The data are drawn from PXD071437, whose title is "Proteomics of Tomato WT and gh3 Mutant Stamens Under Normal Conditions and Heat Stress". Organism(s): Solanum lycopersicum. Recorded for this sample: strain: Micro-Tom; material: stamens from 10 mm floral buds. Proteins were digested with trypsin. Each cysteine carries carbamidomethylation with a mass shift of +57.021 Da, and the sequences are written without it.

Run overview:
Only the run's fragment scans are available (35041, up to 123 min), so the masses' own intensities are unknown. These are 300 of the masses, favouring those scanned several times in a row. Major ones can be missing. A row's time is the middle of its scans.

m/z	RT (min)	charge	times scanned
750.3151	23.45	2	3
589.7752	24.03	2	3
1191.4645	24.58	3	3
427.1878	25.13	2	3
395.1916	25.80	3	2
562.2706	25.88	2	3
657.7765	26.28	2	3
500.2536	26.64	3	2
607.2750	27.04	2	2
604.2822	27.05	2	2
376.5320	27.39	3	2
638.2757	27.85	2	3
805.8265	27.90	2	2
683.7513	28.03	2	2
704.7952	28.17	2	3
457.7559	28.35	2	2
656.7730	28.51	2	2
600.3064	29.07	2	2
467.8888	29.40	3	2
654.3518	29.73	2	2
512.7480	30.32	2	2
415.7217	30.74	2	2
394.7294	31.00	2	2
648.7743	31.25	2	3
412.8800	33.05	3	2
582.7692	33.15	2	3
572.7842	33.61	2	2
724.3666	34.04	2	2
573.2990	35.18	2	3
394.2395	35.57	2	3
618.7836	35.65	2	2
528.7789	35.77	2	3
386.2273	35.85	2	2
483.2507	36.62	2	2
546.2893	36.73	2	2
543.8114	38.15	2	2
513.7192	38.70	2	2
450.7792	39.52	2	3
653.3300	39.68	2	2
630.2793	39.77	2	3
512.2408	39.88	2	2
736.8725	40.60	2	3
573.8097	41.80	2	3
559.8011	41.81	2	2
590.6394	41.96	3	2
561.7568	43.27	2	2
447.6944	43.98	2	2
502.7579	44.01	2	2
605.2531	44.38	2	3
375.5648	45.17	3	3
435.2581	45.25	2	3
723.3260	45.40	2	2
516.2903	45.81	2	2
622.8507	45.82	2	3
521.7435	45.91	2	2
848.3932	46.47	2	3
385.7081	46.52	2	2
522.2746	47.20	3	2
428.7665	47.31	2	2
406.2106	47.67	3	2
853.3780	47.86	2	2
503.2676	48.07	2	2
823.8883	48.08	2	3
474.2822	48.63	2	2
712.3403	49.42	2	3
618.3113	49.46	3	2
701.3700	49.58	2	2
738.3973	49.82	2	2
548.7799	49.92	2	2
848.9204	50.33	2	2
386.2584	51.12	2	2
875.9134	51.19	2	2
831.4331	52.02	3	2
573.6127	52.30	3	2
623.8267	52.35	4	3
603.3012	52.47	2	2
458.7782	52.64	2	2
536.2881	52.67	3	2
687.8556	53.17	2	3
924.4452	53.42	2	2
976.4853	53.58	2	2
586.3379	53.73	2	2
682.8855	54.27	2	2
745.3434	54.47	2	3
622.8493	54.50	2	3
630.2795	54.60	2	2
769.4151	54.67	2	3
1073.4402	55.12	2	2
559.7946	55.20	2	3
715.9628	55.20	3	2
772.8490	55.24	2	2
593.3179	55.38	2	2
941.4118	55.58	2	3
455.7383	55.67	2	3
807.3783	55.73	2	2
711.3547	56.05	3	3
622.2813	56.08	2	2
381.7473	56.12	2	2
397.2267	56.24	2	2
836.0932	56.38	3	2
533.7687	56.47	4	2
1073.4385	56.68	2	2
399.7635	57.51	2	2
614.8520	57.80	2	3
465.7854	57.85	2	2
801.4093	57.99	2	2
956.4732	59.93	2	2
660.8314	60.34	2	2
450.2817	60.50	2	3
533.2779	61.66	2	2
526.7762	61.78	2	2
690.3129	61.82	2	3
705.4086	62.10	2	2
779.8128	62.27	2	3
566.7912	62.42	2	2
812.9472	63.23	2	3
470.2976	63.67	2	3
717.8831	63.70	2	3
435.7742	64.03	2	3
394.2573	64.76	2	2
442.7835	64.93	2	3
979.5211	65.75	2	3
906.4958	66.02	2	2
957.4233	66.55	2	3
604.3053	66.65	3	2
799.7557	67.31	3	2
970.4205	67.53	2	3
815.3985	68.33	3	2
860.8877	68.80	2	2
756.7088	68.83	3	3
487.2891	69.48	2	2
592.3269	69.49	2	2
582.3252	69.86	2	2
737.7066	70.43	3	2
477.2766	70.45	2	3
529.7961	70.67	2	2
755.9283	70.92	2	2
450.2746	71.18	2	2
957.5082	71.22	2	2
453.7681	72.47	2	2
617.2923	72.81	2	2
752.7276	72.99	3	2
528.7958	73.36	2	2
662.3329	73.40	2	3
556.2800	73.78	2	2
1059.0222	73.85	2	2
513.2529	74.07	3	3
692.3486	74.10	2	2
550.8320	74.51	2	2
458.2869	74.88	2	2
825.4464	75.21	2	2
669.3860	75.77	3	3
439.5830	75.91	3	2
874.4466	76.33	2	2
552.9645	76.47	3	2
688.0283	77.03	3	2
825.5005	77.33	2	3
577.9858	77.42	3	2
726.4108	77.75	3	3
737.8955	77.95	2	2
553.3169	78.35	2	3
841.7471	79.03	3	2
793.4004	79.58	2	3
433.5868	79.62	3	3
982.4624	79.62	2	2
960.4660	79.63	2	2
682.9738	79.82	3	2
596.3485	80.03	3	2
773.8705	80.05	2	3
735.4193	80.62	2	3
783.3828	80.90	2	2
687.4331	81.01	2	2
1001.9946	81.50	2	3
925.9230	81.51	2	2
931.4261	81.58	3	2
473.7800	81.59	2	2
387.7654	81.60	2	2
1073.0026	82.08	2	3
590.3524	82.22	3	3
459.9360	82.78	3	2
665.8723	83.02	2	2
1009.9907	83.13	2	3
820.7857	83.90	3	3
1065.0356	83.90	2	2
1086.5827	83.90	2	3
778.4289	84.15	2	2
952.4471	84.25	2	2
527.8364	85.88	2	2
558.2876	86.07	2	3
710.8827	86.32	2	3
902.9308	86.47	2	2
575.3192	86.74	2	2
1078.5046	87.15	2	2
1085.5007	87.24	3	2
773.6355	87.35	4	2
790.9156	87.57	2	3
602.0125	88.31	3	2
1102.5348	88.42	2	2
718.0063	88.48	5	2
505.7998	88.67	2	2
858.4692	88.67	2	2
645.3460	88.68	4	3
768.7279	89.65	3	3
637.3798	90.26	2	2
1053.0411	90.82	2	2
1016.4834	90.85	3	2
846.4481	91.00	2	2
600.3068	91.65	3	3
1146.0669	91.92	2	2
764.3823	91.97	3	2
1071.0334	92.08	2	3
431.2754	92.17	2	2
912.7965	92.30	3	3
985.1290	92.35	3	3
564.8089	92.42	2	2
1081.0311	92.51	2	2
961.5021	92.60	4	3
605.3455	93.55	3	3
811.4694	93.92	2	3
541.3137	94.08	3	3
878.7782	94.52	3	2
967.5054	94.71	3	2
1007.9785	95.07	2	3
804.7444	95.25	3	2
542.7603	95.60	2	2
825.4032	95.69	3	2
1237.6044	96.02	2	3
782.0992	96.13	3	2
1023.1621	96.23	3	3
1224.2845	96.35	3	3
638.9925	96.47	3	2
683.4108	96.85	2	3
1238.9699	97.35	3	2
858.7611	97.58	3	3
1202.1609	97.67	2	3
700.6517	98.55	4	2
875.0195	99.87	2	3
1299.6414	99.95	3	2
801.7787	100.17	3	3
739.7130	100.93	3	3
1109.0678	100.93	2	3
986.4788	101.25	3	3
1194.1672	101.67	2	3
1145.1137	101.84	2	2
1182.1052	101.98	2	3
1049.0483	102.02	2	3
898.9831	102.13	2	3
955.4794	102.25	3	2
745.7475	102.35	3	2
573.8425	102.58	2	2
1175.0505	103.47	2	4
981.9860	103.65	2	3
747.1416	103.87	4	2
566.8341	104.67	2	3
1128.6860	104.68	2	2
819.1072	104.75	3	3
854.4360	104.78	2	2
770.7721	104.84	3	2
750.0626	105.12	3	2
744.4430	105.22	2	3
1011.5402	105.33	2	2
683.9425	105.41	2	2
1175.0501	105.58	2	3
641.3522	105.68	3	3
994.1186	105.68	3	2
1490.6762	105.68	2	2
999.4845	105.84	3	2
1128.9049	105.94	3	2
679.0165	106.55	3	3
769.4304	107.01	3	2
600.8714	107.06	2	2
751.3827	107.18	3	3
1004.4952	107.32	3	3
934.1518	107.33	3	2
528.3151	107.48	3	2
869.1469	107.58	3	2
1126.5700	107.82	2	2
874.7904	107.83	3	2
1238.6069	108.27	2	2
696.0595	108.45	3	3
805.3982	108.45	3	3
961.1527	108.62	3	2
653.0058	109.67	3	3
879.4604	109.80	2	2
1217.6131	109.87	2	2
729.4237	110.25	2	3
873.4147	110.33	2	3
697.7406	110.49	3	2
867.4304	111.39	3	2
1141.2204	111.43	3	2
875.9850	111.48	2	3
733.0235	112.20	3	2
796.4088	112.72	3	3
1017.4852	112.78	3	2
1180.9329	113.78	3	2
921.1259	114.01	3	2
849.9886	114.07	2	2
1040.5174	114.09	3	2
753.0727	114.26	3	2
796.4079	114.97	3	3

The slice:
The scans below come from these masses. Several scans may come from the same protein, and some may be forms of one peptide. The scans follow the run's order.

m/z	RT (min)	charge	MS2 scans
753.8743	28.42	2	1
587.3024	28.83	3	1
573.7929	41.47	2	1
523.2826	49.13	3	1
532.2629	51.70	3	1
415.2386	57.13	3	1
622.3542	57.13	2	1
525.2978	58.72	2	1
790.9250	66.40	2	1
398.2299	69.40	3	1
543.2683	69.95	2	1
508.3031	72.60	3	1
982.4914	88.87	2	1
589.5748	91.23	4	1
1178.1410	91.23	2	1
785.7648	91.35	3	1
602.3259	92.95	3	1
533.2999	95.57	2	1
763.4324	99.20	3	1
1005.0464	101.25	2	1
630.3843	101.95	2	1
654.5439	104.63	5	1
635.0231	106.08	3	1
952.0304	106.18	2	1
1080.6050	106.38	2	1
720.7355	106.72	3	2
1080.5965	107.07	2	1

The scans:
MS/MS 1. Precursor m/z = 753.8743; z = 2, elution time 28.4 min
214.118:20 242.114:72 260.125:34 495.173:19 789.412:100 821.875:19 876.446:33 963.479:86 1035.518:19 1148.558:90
Peak annotations: [(789.412, "y9"), (1148.558, "y13"), (963.479, "y11"), (242.114, "b3-H2O"), (260.125, "b3"), (876.446, "y10"), (214.118, "int(VN)")]
Rank 1: TGTVNASSPASAAASSK
P(correct): 90%
Source protein: H15 domain-containing protein (A0A3Q7FUU1)

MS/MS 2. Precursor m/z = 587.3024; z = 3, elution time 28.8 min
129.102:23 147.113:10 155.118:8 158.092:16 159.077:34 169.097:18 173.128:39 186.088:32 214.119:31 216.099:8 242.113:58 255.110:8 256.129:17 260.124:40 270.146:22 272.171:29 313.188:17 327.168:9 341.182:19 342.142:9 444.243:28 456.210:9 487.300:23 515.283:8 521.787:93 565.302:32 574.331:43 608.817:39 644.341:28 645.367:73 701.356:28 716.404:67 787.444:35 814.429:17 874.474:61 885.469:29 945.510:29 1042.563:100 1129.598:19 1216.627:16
Against scan 1, the neutral mass is about 253.15 Da heavier. Shared peaks include scan 1's b3. Shifted by that mass: that scan's y9 to 1042.563 (y11 here), y10 to 1129.598 (y12 here), y11 to 1216.627 (y13 here).
Peak annotations: [(1042.563, "y11"), (521.787, "y11++"), (645.367, "y6"), (716.404, "y7"), (874.474, "y9"), (242.113, "b3-H2O"), (574.331, "y5"), (260.124, "b3"), (608.817, "y13++"), (787.444, "y8"), (159.077, "b2"), (565.302, "y12++"), (186.088, "int(NA)"), (214.119, "int(VN)"), (945.510, "y10"), (272.171, "y2"), (701.356, "y15++"), (644.341, "y14++"), (487.300, "y4"), (1129.598, "y12"), (341.182, "b4-H2O"), (169.097, "int(PA)"), (256.129, "int(SPA)"), (313.188, "int(SKP)"), (1216.627, "y13"), (158.092, "y1-NH3"), (456.210, "b5-NH3"), (327.168, "int(PASA)")]
Rank 1: TGTVNASSPASAAASSKPR
P(correct): 99%
Source protein: H15 domain-containing protein (A0A3Q7FUU1)

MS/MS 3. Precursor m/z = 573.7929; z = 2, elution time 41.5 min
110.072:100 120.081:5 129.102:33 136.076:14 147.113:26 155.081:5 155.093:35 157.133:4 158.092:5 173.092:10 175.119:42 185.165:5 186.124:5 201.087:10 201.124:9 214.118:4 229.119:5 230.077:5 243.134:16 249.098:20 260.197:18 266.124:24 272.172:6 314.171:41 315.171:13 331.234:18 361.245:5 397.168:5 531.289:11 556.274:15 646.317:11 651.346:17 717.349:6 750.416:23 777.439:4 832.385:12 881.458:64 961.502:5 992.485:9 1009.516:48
Peak annotations: [(110.072, "Imm-H"), (881.458, "y7"), (1009.516, "y8"), (175.119, "y1"), (266.124, "b2"), (750.416, "y6"), (249.098, "b2-NH3"), (651.346, "y5"), (136.076, "Imm-Y"), (992.485, "y8-NH3"), (158.092, "y1-NH3"), (397.168, "b3")]
Rank 1: HQMVYLAER
P(correct): 90%
Source protein: soluble epoxide hydrolase (LOC101268869, A0A3Q7GPY6)
Probable co-eluting peptide: EALDADIQDR/2 at m/z 573.27, with b2 201.087, b3 314.171, y4 531.289, y5 646.317, y6 717.349, y7 832.385

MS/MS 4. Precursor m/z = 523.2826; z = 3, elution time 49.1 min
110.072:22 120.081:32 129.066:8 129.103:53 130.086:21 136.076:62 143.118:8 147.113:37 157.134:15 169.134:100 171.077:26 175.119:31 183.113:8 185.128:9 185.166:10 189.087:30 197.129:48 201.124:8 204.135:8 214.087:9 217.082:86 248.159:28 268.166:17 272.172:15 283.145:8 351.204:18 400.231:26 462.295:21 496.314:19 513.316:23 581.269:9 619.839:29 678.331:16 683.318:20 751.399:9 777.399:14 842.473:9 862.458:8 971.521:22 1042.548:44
Peak annotations: [(217.082, "b2"), (129.103, "y1-H2O"), (1042.548, "y10"), (147.113, "y1"), (189.087, "a2"), (619.839, "y12++"), (248.159, "y2"), (110.072, "Imm-H"), (971.521, "y9"), (462.295, "y4"), (130.086, "y1-NH3"), (268.166, "int(PVA)"), (842.473, "y8")]
Rank 1: TDIPVAEGSHVTITK
P(correct): 99%
Source protein: Inosine nucleosidase (LOC101262693, A0A3Q7J671)

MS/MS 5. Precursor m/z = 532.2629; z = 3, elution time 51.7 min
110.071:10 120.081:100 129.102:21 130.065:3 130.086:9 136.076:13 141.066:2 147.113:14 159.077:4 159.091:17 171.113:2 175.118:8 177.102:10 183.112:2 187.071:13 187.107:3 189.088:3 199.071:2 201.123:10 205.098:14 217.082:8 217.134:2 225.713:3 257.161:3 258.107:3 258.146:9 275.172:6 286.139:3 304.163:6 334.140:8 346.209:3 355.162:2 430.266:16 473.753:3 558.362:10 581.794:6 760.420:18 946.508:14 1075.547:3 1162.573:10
Peak annotations: [(120.081, "Imm-F"), (129.102, "y1-H2O"), (760.420, "y7"), (159.091, "Imm-W"), (430.266, "y4"), (147.113, "y1"), (946.508, "y8"), (205.098, "b2"), (187.071, "int(GE)"), (177.102, "a2"), (1162.573, "y10"), (558.362, "y5"), (130.086, "y1-NH3"), (334.140, "b3"), (217.082, "int(SE)"), (581.794, "y10++"), (159.077, "int(GE-CO)"), (286.139, "int(GEV)"), (1075.547, "y9"), (473.753, "y8++"), (189.088, "int(SE-CO)"), (187.107, "int(VS)"), (199.071, "int(SE-H2O)")]
Rank 1: FGEVSEWSDKPSVK
P(correct): 99%
Source protein: Inosine nucleosidase (LOC101262693, A0A3Q7J671)

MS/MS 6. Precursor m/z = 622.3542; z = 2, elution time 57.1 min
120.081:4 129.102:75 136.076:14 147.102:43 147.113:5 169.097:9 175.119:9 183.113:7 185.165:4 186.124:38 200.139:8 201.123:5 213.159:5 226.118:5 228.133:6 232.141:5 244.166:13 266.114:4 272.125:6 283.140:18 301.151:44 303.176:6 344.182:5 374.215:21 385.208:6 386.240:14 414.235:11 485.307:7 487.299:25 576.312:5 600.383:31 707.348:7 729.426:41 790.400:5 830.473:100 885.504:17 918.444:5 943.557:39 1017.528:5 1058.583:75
Peak annotations: [(830.473, "y8"), (1058.583, "y10"), (301.151, "b3"), (729.426, "y7"), (943.557, "y9"), (186.124, "b2"), (600.383, "y6"), (487.299, "y5"), (374.215, "y4"), (283.140, "b3-H2O"), (386.240, "a4"), (414.235, "b4"), (169.097, "b2-NH3"), (175.119, "y1"), (303.176, "y3"), (232.141, "y2"), (344.182, "int(ITE)")]
Rank 1: GKDITELIAAGR
P(correct): 99%
Source protein: Uncharacterized protein (LOC101253452, A0A3Q7JP71)

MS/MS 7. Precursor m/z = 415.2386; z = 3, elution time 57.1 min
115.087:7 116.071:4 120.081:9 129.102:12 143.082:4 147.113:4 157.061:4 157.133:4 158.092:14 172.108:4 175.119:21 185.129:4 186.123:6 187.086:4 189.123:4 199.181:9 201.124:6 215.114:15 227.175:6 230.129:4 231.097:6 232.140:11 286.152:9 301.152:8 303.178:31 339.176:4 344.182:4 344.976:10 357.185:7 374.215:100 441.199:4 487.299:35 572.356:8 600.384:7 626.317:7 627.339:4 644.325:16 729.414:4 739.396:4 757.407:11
The same neutral mass as scan 6, in a different charge state and at about the same time. Shared peaks include scan 6's b2, b3, y1, y2, y3, y4, y5 and y6.
Peak annotations: [(374.215, "y4"), (487.299, "y5"), (303.178, "y3"), (175.119, "y1"), (644.325, "b6"), (215.114, "y2-NH3"), (158.092, "y1-NH3"), (232.140, "y2"), (757.407, "b7"), (199.181, "int(LI-CO)"), (286.152, "y3-NH3"), (301.152, "b3"), (600.384, "y6"), (115.087, "int(AA-CO)"), (357.185, "y4-NH3"), (626.317, "b6-H2O"), (227.175, "int(LI)"), (186.123, "b2"), (231.097, "int(TE)"), (729.414, "a7"), (143.082, "int(AA)"), (739.396, "b7-H2O"), (157.133, "int(IA-CO)"), (185.129, "int(IA)"), (344.182, "int(ITE)")]
Rank 1: GKDITELIAAGR
P(correct): 99%
Source protein: Uncharacterized protein (LOC101253452, A0A3Q7JP71)

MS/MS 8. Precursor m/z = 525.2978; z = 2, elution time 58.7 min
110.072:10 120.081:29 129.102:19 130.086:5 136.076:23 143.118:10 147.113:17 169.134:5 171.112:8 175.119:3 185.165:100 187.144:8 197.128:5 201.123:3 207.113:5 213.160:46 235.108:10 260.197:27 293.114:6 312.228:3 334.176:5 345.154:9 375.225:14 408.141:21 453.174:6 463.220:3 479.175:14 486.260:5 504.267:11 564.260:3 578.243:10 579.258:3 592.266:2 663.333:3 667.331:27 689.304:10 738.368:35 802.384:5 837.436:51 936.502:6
Peak annotations: [(185.165, "a2"), (837.436, "y7"), (213.160, "b2"), (738.368, "y6"), (667.331, "y5"), (260.197, "y2"), (136.076, "Imm-Y"), (408.141, "int(YED)"), (129.102, "y1-H2O"), (147.113, "y1"), (375.225, "y3"), (479.175, "int(AYED)"), (504.267, "y4"), (235.108, "int(AY)"), (143.118, "int(VA-CO)"), (171.112, "int(VA)"), (293.114, "int(YE)"), (936.502, "y8"), (130.086, "y1-NH3"), (334.176, "int(VAY)"), (207.113, "int(AY-CO)"), (486.260, "y4-H2O"), (463.220, "int(VAYE)"), (312.228, "b3")]
Rank 1: LVVAYEDLK
P(correct): 99%
Source protein: H15 domain-containing protein (A0A3Q7FUU1)

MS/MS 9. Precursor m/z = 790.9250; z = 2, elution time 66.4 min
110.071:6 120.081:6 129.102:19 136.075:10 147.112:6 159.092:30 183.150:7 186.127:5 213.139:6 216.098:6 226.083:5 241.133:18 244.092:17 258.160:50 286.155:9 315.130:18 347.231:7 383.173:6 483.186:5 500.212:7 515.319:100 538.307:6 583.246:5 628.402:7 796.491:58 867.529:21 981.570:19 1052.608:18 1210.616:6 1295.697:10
Peak annotations: [(515.319, "y5"), (796.491, "y8"), (258.160, "a2"), (159.092, "Imm-W"), (867.529, "y9"), (129.102, "y1-H2O"), (981.570, "y10"), (1052.608, "y11"), (315.130, "int(NEA)"), (244.092, "int(NE)"), (1295.697, "y13"), (286.155, "b2"), (347.231, "y3"), (628.402, "y6"), (147.112, "y1"), (383.173, "b3-NH3"), (216.098, "int(NE-CO)"), (583.246, "b5-NH3"), (226.083, "int(NE-H2O)")]
Rank 1: WVNEANAPAIPASLK
P(correct): 99%
Source protein: Acid phosphatase (A0A3Q7HR12)

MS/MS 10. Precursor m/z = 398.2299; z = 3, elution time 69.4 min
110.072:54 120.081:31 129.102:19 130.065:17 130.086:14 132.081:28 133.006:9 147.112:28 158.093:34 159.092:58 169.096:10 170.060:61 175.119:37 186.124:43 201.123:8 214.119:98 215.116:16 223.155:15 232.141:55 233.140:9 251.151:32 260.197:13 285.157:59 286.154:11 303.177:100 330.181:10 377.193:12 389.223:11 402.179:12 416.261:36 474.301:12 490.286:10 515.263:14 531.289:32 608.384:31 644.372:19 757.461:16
Peak annotations: [(303.177, "y3"), (232.141, "y2"), (110.072, "Imm-H"), (175.119, "y1"), (416.261, "y4"), (158.093, "a2"), (531.289, "y5"), (644.372, "y6"), (215.116, "y2-NH3"), (757.461, "y7"), (286.154, "y3-NH3")]
Rank 1: NALHLLDIAGR
P(correct): 99%
Source protein: Inosine nucleosidase (LOC101262693, A0A3Q7J671)

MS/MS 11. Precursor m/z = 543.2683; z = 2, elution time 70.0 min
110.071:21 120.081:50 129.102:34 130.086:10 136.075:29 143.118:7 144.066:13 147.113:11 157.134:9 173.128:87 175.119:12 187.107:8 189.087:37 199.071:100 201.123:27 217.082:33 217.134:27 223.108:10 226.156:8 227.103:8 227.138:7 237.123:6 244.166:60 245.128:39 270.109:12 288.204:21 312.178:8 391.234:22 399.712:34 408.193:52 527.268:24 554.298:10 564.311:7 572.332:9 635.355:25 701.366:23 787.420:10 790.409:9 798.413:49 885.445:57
Peak annotations: [(199.071, "b2-H2O"), (244.166, "y2"), (408.193, "int(PFY)"), (120.081, "Imm-F"), (798.413, "y6"), (245.128, "int(PF)"), (189.087, "a2"), (129.102, "y1-H2O"), (399.712, "y6++"), (217.082, "b2"), (136.075, "Imm-Y"), (217.134, "int(PF-CO)"), (701.366, "y5"), (391.234, "y3"), (270.109, "b3-H2O"), (147.113, "y1"), (554.298, "y4"), (130.086, "y1-NH3"), (226.156, "y2-H2O"), (227.138, "y2-NH3")]
Rank 1: DTAPFYFPK
P(correct): 99%
Source protein: soluble epoxide hydrolase (LOC101268869, A0A3Q7GPY6)

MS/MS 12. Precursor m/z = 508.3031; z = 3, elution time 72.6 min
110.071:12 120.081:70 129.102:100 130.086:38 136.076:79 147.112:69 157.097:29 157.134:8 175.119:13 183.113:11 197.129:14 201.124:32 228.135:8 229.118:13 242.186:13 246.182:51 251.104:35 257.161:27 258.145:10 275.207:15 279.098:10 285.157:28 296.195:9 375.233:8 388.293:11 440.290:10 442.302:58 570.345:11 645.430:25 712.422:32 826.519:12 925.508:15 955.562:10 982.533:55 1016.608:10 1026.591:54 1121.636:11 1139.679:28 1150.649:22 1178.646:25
Peak annotations: [(129.102, "a2"), (147.112, "y1"), (442.302, "y4"), (1026.591, "y9"), (246.182, "y2"), (130.086, "y1-NH3"), (712.422, "y14++"), (157.097, "b2"), (285.157, "int(GGGL)"), (1139.679, "y10"), (1178.646, "b12"), (197.129, "int(PV)"), (826.519, "y7"), (570.345, "y10++"), (955.562, "y8"), (296.195, "int(PVV)"), (228.135, "int(GGL)")]
Rank 1: VGGGLIAELRDPVVK
P(correct): 99%
Source protein: Import inner membrane translocase subunit (LOC101251760, A0A3Q7GBG0)

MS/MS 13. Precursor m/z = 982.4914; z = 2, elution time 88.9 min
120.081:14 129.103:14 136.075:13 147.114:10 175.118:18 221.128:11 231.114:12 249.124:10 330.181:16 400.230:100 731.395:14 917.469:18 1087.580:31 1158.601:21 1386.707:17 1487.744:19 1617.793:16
Peak annotations: [(400.230, "y3"), (1087.580, "y9"), (1158.601, "y10"), (1487.744, "y13"), (175.118, "y1"), (917.469, "y7"), (1386.707, "y12"), (330.181, "b3-H2O"), (120.081, "Imm-F"), (731.395, "y6"), (231.114, "b2-H2O"), (221.128, "a2"), (249.124, "b2")]
Rank 1: FTVETNNAGLWSMIPQR
P(correct): 99%
Source protein: Acid phosphatase (A0A3Q7HR12)

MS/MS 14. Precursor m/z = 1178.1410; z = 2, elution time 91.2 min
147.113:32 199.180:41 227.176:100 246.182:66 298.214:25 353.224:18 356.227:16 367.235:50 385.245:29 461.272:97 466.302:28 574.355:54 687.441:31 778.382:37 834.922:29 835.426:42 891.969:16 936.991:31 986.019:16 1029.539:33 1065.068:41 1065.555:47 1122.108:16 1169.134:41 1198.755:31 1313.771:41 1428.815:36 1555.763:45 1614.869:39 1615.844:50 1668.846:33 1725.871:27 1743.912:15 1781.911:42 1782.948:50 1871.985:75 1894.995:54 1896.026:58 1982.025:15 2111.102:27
Peak annotations: [(227.176, "b2"), (461.272, "y4"), (1871.985, "y17"), (246.182, "y2"), (574.355, "y5"), (1894.995, "b18"), (367.235, "b4-H2O"), (1555.763, "b15"), (835.426, "b16++ iso1"), (1781.911, "b17"), (1313.771, "y11"), (1065.068, "y20++"), (1169.134, "prec-H2O++"), (199.180, "a2"), (1614.869, "y14"), (778.382, "b15++"), (1428.815, "y12"), (1029.539, "y19++"), (1668.846, "b16"), (147.113, "y1"), (1198.755, "y10"), (687.441, "y6"), (385.245, "b4"), (834.922, "b16++"), (466.302, "b5-H2O"), (2111.102, "y20-H2O"), (298.214, "b3"), (986.019, "y18++"), (356.227, "y3-H2O"), (1743.912, "y15"), (1982.025, "b19")]
Rank 1: ILASVGAEADDDRIELLLSQVK
P(correct): 99%
Source protein: Uncharacterized protein (LOC101253452, A0A3Q7JP71)

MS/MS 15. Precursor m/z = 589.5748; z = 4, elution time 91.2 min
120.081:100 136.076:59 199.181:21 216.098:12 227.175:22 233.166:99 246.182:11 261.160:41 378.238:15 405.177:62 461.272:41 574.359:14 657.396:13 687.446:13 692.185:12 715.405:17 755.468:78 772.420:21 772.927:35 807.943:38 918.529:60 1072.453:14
The same neutral mass as scan 14, in a different charge state and at about the same time. The peaks in common include that scan's b2, y2, y4, y5 and y6.
Peak annotations: [(461.272, "y4"), (807.943, "y14++"), (772.927, "y13++ iso1"), (227.175, "b2"), (772.420, "y13++"), (199.181, "a2"), (574.359, "y5"), (657.396, "y11++"), (687.446, "y6"), (246.182, "y2")]
Rank 1: ILASVGAEADDDRIELLLSQVK
P(correct): 90%
Source protein: Uncharacterized protein (LOC101253452, A0A3Q7JP71)

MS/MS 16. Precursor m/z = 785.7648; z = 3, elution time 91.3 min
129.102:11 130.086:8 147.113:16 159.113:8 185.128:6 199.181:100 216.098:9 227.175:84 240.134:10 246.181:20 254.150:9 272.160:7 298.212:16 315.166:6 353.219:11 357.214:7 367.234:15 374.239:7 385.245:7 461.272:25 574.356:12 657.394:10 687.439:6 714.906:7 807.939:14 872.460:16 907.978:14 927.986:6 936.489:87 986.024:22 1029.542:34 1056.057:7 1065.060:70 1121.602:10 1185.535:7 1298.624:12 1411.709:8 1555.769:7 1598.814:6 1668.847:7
Same neutral mass as scan 15, in a different charge state and at about the same time. Shared peaks include scan 15's b2, y2, y4, y5, y6, y11++ and y14++.
Peak annotations: [(199.181, "a2"), (936.489, "y17++"), (227.175, "b2"), (1065.060, "y20++"), (1029.542, "y19++"), (461.272, "y4"), (986.024, "y18++"), (246.181, "y2"), (147.113, "y1"), (872.460, "y15++"), (298.212, "b3"), (367.234, "b4-H2O"), (807.939, "y14++"), (907.978, "y16++"), (574.356, "y5"), (129.102, "y1-H2O"), (1121.602, "y21++"), (657.394, "y11++"), (254.150, "int(LAS-H2O)"), (216.098, "int(SQ)"), (130.086, "y1-NH3"), (1668.847, "b16"), (714.906, "y12++"), (357.214, "y3-NH3"), (1555.769, "b15"), (1056.057, "y20-H2O++"), (272.160, "int(LAS)"), (374.239, "y3"), (385.245, "b4"), (185.128, "int(LA)"), (687.439, "y6"), (315.166, "int(SQV)")]
Rank 1: ILASVGAEADDDRIELLLSQVK
P(correct): 99%
Source protein: Uncharacterized protein (LOC101253452, A0A3Q7JP71)

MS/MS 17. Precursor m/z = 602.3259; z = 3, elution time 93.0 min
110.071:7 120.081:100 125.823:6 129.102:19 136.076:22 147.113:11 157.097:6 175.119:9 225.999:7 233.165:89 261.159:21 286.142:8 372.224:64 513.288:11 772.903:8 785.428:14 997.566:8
Peak annotations: [(120.081, "Imm-F"), (233.165, "a2"), (372.224, "y4"), (136.076, "Imm-Y"), (261.159, "b2"), (129.102, "y1-H2O"), (785.428, "y7"), (147.113, "y1"), (772.903, "y14++"), (997.566, "y9"), (110.071, "Imm-H"), (157.097, "int(VG)")]
Rank 1: FIVGEFDLVYHIPGAK
P(correct): 90%
Source protein: soluble epoxide hydrolase (LOC101268869, A0A3Q7GPY6)

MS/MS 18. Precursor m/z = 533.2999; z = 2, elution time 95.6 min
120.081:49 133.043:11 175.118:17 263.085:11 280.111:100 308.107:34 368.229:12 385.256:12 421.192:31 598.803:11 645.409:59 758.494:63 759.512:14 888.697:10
Peak annotations: [(280.111, "a2"), (758.494, "y6"), (645.409, "y5"), (120.081, "Imm-F"), (308.107, "b2"), (421.192, "b3"), (175.118, "y1"), (368.229, "y3-NH3"), (385.256, "y3"), (133.043, "a1")]
Rank 1: CFLIFPIR
P(correct): 99%
Source protein: Import inner membrane translocase subunit (LOC101251760, A0A3Q7GBG0)

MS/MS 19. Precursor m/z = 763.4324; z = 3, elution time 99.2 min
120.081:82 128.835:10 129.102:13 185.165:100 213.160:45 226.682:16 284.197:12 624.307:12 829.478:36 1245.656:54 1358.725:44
Peak annotations: [(185.165, "a2"), (1245.656, "y13"), (213.160, "b2"), (1358.725, "y14"), (829.478, "y8"), (129.102, "y1-H2O"), (284.197, "b3")]
Rank 1: VIASYLLAVLGGNTSPSAADLKK
P(correct): 60%
Source protein: Uncharacterized protein (LOC101253452, A0A3Q7JP71), if the peptide is right

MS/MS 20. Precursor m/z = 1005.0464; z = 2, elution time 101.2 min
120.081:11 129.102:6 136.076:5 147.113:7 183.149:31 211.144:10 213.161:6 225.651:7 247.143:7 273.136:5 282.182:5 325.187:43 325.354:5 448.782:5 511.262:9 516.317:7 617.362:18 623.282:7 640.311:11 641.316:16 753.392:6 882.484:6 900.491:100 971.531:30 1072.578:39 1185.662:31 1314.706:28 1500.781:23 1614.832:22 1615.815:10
Peak annotations: [(900.491, "y8"), (325.187, "int(PIN)"), (1072.578, "y10"), (183.149, "int(LP-CO)"), (1185.662, "y11"), (971.531, "y9"), (1314.706, "y12"), (1500.781, "y13"), (1614.832, "y14"), (617.362, "y6"), (640.311, "int(PINWE)"), (211.144, "int(LP)"), (516.317, "y5"), (147.113, "y1"), (882.484, "y8-H2O"), (129.102, "y1-H2O"), (753.392, "int(PINWEL)"), (282.182, "b3")]
Rank 1: ALPINWELTAPWTGAQLK
P(correct): 99%
Source protein: soluble epoxide hydrolase (LOC101268869, A0A3Q7GPY6)

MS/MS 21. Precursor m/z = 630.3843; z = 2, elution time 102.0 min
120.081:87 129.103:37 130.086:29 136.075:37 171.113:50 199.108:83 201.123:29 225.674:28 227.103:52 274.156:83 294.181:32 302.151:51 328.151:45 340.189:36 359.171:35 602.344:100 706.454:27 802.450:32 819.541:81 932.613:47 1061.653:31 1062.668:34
Peak annotations: [(120.081, "Imm-F"), (199.108, "b2"), (819.541, "y7"), (227.103, "int(PE)"), (171.113, "a2"), (932.613, "y8"), (328.151, "b3"), (129.103, "y1-H2O"), (340.189, "int(PEI)"), (294.181, "y2"), (1061.653, "y9"), (130.086, "y1-NH3"), (201.123, "int(IS)"), (706.454, "y6")]
Rank 1: TPEILLISVFK
P(correct): 99%
Source protein: ferric-chelate reductase (NADH) (FRO1, A0A3Q7EL21)

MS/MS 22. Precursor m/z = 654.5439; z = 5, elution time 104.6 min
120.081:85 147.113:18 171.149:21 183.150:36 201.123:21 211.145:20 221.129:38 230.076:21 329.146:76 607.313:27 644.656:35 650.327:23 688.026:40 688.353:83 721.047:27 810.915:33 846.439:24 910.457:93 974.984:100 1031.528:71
Peak annotations: [(974.984, "y17++"), (910.457, "b8"), (120.081, "Imm-F"), (329.146, "b3"), (1031.528, "y18++"), (688.026, "y18+++"), (183.150, "int(PL-CO)"), (810.915, "y13++"), (607.313, "y16+++"), (721.047, "y19+++"), (846.439, "y14++"), (650.327, "y17+++"), (201.123, "int(IS)"), (230.076, "b2"), (211.145, "int(PL)"), (147.113, "y1")]
Rank 1: NDVPLLEEVVVLEGAAHFVNQERPHEISK
P(correct): 90%
Source protein: soluble epoxide hydrolase (LOC101268869, A0A3Q7GPY6)

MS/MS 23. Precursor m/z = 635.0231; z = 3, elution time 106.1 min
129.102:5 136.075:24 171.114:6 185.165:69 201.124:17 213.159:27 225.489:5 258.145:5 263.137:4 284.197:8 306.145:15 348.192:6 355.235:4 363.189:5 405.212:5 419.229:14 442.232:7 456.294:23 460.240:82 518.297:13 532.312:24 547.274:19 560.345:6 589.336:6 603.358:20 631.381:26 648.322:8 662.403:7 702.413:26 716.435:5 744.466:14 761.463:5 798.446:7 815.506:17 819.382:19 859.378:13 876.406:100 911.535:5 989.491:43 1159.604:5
Peak annotations: [(876.406, "y9"), (460.240, "y4"), (185.165, "a2"), (989.491, "y10"), (213.159, "b2"), (631.381, "b6"), (136.075, "Imm-Y"), (819.382, "y8"), (547.274, "y5"), (815.506, "b8"), (306.145, "int(AAY)"), (744.466, "b7"), (419.229, "int(IAAY)"), (859.378, "y9-NH3"), (518.297, "b5"), (648.322, "y6"), (284.197, "b3"), (442.232, "y4-H2O"), (171.114, "int(AV)"), (348.192, "int(AYL)"), (1159.604, "y12"), (258.145, "y2-H2O"), (363.189, "y3"), (129.102, "y1-H2O"), (355.235, "b4")]
Rank 1: VIAAYLLAVLGGNTSPSEK
P(correct): 99%
Source protein: a variant or close relative of Uncharacterized protein (LOC101253452, A0A3Q7JP71)

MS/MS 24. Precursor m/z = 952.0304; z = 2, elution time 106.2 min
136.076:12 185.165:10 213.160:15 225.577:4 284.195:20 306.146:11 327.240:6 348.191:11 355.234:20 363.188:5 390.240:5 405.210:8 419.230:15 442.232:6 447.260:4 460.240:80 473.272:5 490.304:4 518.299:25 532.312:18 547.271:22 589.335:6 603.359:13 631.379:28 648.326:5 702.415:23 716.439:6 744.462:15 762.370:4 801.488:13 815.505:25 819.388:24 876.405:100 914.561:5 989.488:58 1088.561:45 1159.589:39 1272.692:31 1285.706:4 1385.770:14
Same neutral mass as scan 23, in a different charge state and at about the same time. Shared peaks include scan 23's y3, y4, y5, y6, y8, y9, y10 and y12.
Peak annotations: [(876.405, "y9"), (460.240, "y4"), (989.488, "y10"), (1088.561, "y11"), (1159.589, "y12"), (1272.692, "y13"), (631.379, "b6"), (518.299, "b5"), (815.505, "b8"), (819.388, "y8"), (547.271, "y5"), (284.195, "b3"), (355.234, "b4"), (419.230, "int(IAAY)"), (744.462, "b7"), (213.160, "b2"), (1385.770, "y14"), (136.076, "Imm-Y"), (306.146, "int(AAY)"), (348.191, "int(AYL)"), (185.165, "a2"), (327.240, "a4"), (442.232, "y4-H2O"), (914.561, "b9"), (390.240, "int(YLL)"), (363.188, "y3"), (648.326, "y6"), (762.370, "y7"), (490.304, "a5")]
Rank 1: VIAAYLLAVLGGNTSPSEK
P(correct): 99%
Source protein: a variant or close relative of Uncharacterized protein (LOC101253452, A0A3Q7JP71)

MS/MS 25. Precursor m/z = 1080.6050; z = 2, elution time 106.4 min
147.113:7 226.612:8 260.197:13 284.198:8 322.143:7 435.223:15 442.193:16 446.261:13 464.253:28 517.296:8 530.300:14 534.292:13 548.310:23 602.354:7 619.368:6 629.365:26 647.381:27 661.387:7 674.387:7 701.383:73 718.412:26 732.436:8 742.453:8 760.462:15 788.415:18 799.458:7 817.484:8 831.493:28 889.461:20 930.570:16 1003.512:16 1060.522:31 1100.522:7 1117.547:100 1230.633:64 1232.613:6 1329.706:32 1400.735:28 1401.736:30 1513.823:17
Peak annotations: [(1117.547, "y12"), (701.383, "y7"), (1230.633, "y13"), (1329.706, "y14"), (1060.522, "y11"), (1401.736, "y15 iso1"), (831.493, "b8"), (1400.735, "y15"), (647.381, "b6"), (629.365, "b6-H2O"), (889.461, "y9"), (788.415, "y8"), (1513.823, "y16"), (930.570, "b9"), (1003.512, "y10"), (442.193, "int(PSAAD)"), (760.462, "b7"), (435.223, "int(IASY)"), (534.292, "b5"), (446.261, "y4"), (260.197, "y2"), (742.453, "b7-H2O"), (284.198, "b3"), (517.296, "y5"), (1100.522, "y12-NH3"), (322.143, "int(ASY)"), (147.113, "y1")]
Rank 1: VIASYLLAVLGGNTSPSAADLK
P(correct): 90%
Source protein: Uncharacterized protein (LOC101253452, A0A3Q7JP71)

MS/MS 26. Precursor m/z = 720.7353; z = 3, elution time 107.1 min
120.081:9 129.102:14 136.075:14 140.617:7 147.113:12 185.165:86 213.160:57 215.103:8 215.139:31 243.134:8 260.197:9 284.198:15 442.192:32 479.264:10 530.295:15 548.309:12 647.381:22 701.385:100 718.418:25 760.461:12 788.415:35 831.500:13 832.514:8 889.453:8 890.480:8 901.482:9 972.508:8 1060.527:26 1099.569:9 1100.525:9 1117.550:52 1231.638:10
Same neutral mass as scan 25, at another charge. Recurring here: that scan's b7, b8, y1, y2, y7, y8, y11 and y12.
Peak annotations: [(701.385, "y7"), (185.165, "a2"), (213.160, "b2"), (1117.550, "y12"), (788.415, "y8"), (442.192, "int(PSAAD)"), (1060.527, "y11"), (647.381, "b6"), (284.198, "b3"), (136.075, "Imm-Y"), (129.102, "y1-H2O"), (831.500, "b8"), (760.461, "b7"), (147.113, "y1"), (260.197, "y2"), (1100.525, "y12-NH3")]
Rank 1: VIASYLLAVLGGNTSPSAADLK
P(correct): 99%
Source protein: Uncharacterized protein (LOC101253452, A0A3Q7JP71)

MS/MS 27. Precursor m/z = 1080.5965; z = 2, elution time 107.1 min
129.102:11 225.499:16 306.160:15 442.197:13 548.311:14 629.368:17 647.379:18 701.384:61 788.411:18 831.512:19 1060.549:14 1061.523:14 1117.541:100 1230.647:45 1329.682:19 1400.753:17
Same neutral mass as scan 26, in a different charge state and at about the same time. The peaks in common include scan 26's b6, b8, y7, y8 and y12.
Peak annotations: [(1117.541, "y12"), (701.384, "y7"), (1230.647, "y13"), (1329.682, "y14"), (831.512, "b8"), (788.411, "y8"), (647.379, "b6"), (1400.753, "y15"), (629.368, "b6-H2O"), (442.197, "int(PSAAD)"), (129.102, "y1-H2O")]
Rank 1: VIASYLLAVLGGNTSPSAADLK
P(correct): 90%
Source protein: Uncharacterized protein (LOC101253452, A0A3Q7JP71)

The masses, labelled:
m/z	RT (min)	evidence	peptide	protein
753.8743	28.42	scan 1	TGTVNASSPASAAASSK	H15 domain-containing protein (A0A3Q7FUU1)
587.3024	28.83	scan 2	TGTVNASSPASAAASSKPR	H15 domain-containing protein (A0A3Q7FUU1)
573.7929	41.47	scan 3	HQMVYLAER	soluble epoxide hydrolase (A0A3Q7GPY6)
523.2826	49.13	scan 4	TDIPVAEGSHVTITK	Inosine nucleosidase (A0A3Q7J671)
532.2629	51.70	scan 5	FGEVSEWSDKPSVK	Inosine nucleosidase (A0A3Q7J671)
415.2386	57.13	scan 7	GKDITELIAAGR	Uncharacterized protein (A0A3Q7JP71)
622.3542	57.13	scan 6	GKDITELIAAGR	Uncharacterized protein (A0A3Q7JP71)
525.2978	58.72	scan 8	LVVAYEDLK	H15 domain-containing protein (A0A3Q7FUU1)
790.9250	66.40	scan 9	WVNEANAPAIPASLK	Acid phosphatase (A0A3Q7HR12)
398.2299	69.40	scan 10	NALHLLDIAGR	Inosine nucleosidase (A0A3Q7J671)
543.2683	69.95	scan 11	DTAPFYFPK	soluble epoxide hydrolase (A0A3Q7GPY6)
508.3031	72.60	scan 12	VGGGLIAELRDPVVK	Import inner membrane translocase subunit (A0A3Q7GBG0)
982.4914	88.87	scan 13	FTVETNNAGLWSMIPQR	Acid phosphatase (A0A3Q7HR12)
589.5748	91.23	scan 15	ILASVGAEADDDRIELLLSQVK	Uncharacterized protein (A0A3Q7JP71)
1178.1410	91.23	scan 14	ILASVGAEADDDRIELLLSQVK	Uncharacterized protein (A0A3Q7JP71)
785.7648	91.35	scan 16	ILASVGAEADDDRIELLLSQVK	Uncharacterized protein (A0A3Q7JP71)
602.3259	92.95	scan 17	FIVGEFDLVYHIPGAK	soluble epoxide hydrolase (A0A3Q7GPY6)
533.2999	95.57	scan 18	CFLIFPIR	Import inner membrane translocase subunit (A0A3Q7GBG0)
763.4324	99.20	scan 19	VIASYLLAVLGGNTSPSAADLKK (uncertain)	Uncharacterized protein (A0A3Q7JP71), if the peptide is right
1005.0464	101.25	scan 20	ALPINWELTAPWTGAQLK	soluble epoxide hydrolase (A0A3Q7GPY6)
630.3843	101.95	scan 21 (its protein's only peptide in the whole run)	TPEILLISVFK	FRO1 (rests on one peptide)
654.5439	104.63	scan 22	NDVPLLEEVVVLEGAAHFVNQERPHEISK	soluble epoxide hydrolase (A0A3Q7GPY6)
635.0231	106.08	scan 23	VIAAYLLAVLGGNTSPSEK	a variant or close relative of Uncharacterized protein (A0A3Q7JP71)
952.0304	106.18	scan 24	VIAAYLLAVLGGNTSPSEK	a variant or close relative of Uncharacterized protein (A0A3Q7JP71)
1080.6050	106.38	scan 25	VIASYLLAVLGGNTSPSAADLK	Uncharacterized protein (A0A3Q7JP71)
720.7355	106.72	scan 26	VIASYLLAVLGGNTSPSAADLK	Uncharacterized protein (A0A3Q7JP71)
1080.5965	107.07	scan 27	VIASYLLAVLGGNTSPSAADLK	Uncharacterized protein (A0A3Q7JP71)

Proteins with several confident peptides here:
- Scans 1, 2 and 8: 3 peptides of H15 domain-containing protein (A0A3Q7FUU1). These scans cover residues 291-309 and 459-467 of its 518 residues.
- Scans 3, 11, 17, 20 and 22: 5 peptides of soluble epoxide hydrolase (LOC101268869, A0A3Q7GPY6). These scans cover residues 42-50, 185-193, 237-254, 259-274 and 284-312 of its 321 residues.
- Scans 4, 5 and 10: 3 peptides of Inosine nucleosidase (LOC101262693, A0A3Q7J671). These scans cover residues 51-76 and 287-300 of its 321 residues.
- Scans 6, 7, 14, 15, 16, 23, 24, 25, 26 and 27: 4 peptides of Uncharacterized protein (LOC101253452, A0A3Q7JP71) or of its close relatives. Scan 19 may belong here too.
- Scans 9 and 13: 2 peptides of Acid phosphatase (A0A3Q7HR12). These scans cover residues 62-78 and 153-167 of its 339 residues.
- Scans 12 and 18: 2 peptides of Import inner membrane translocase subunit (LOC101251760, A0A3Q7GBG0). These scans cover residues 253-260 and 309-323 of its 367 residues.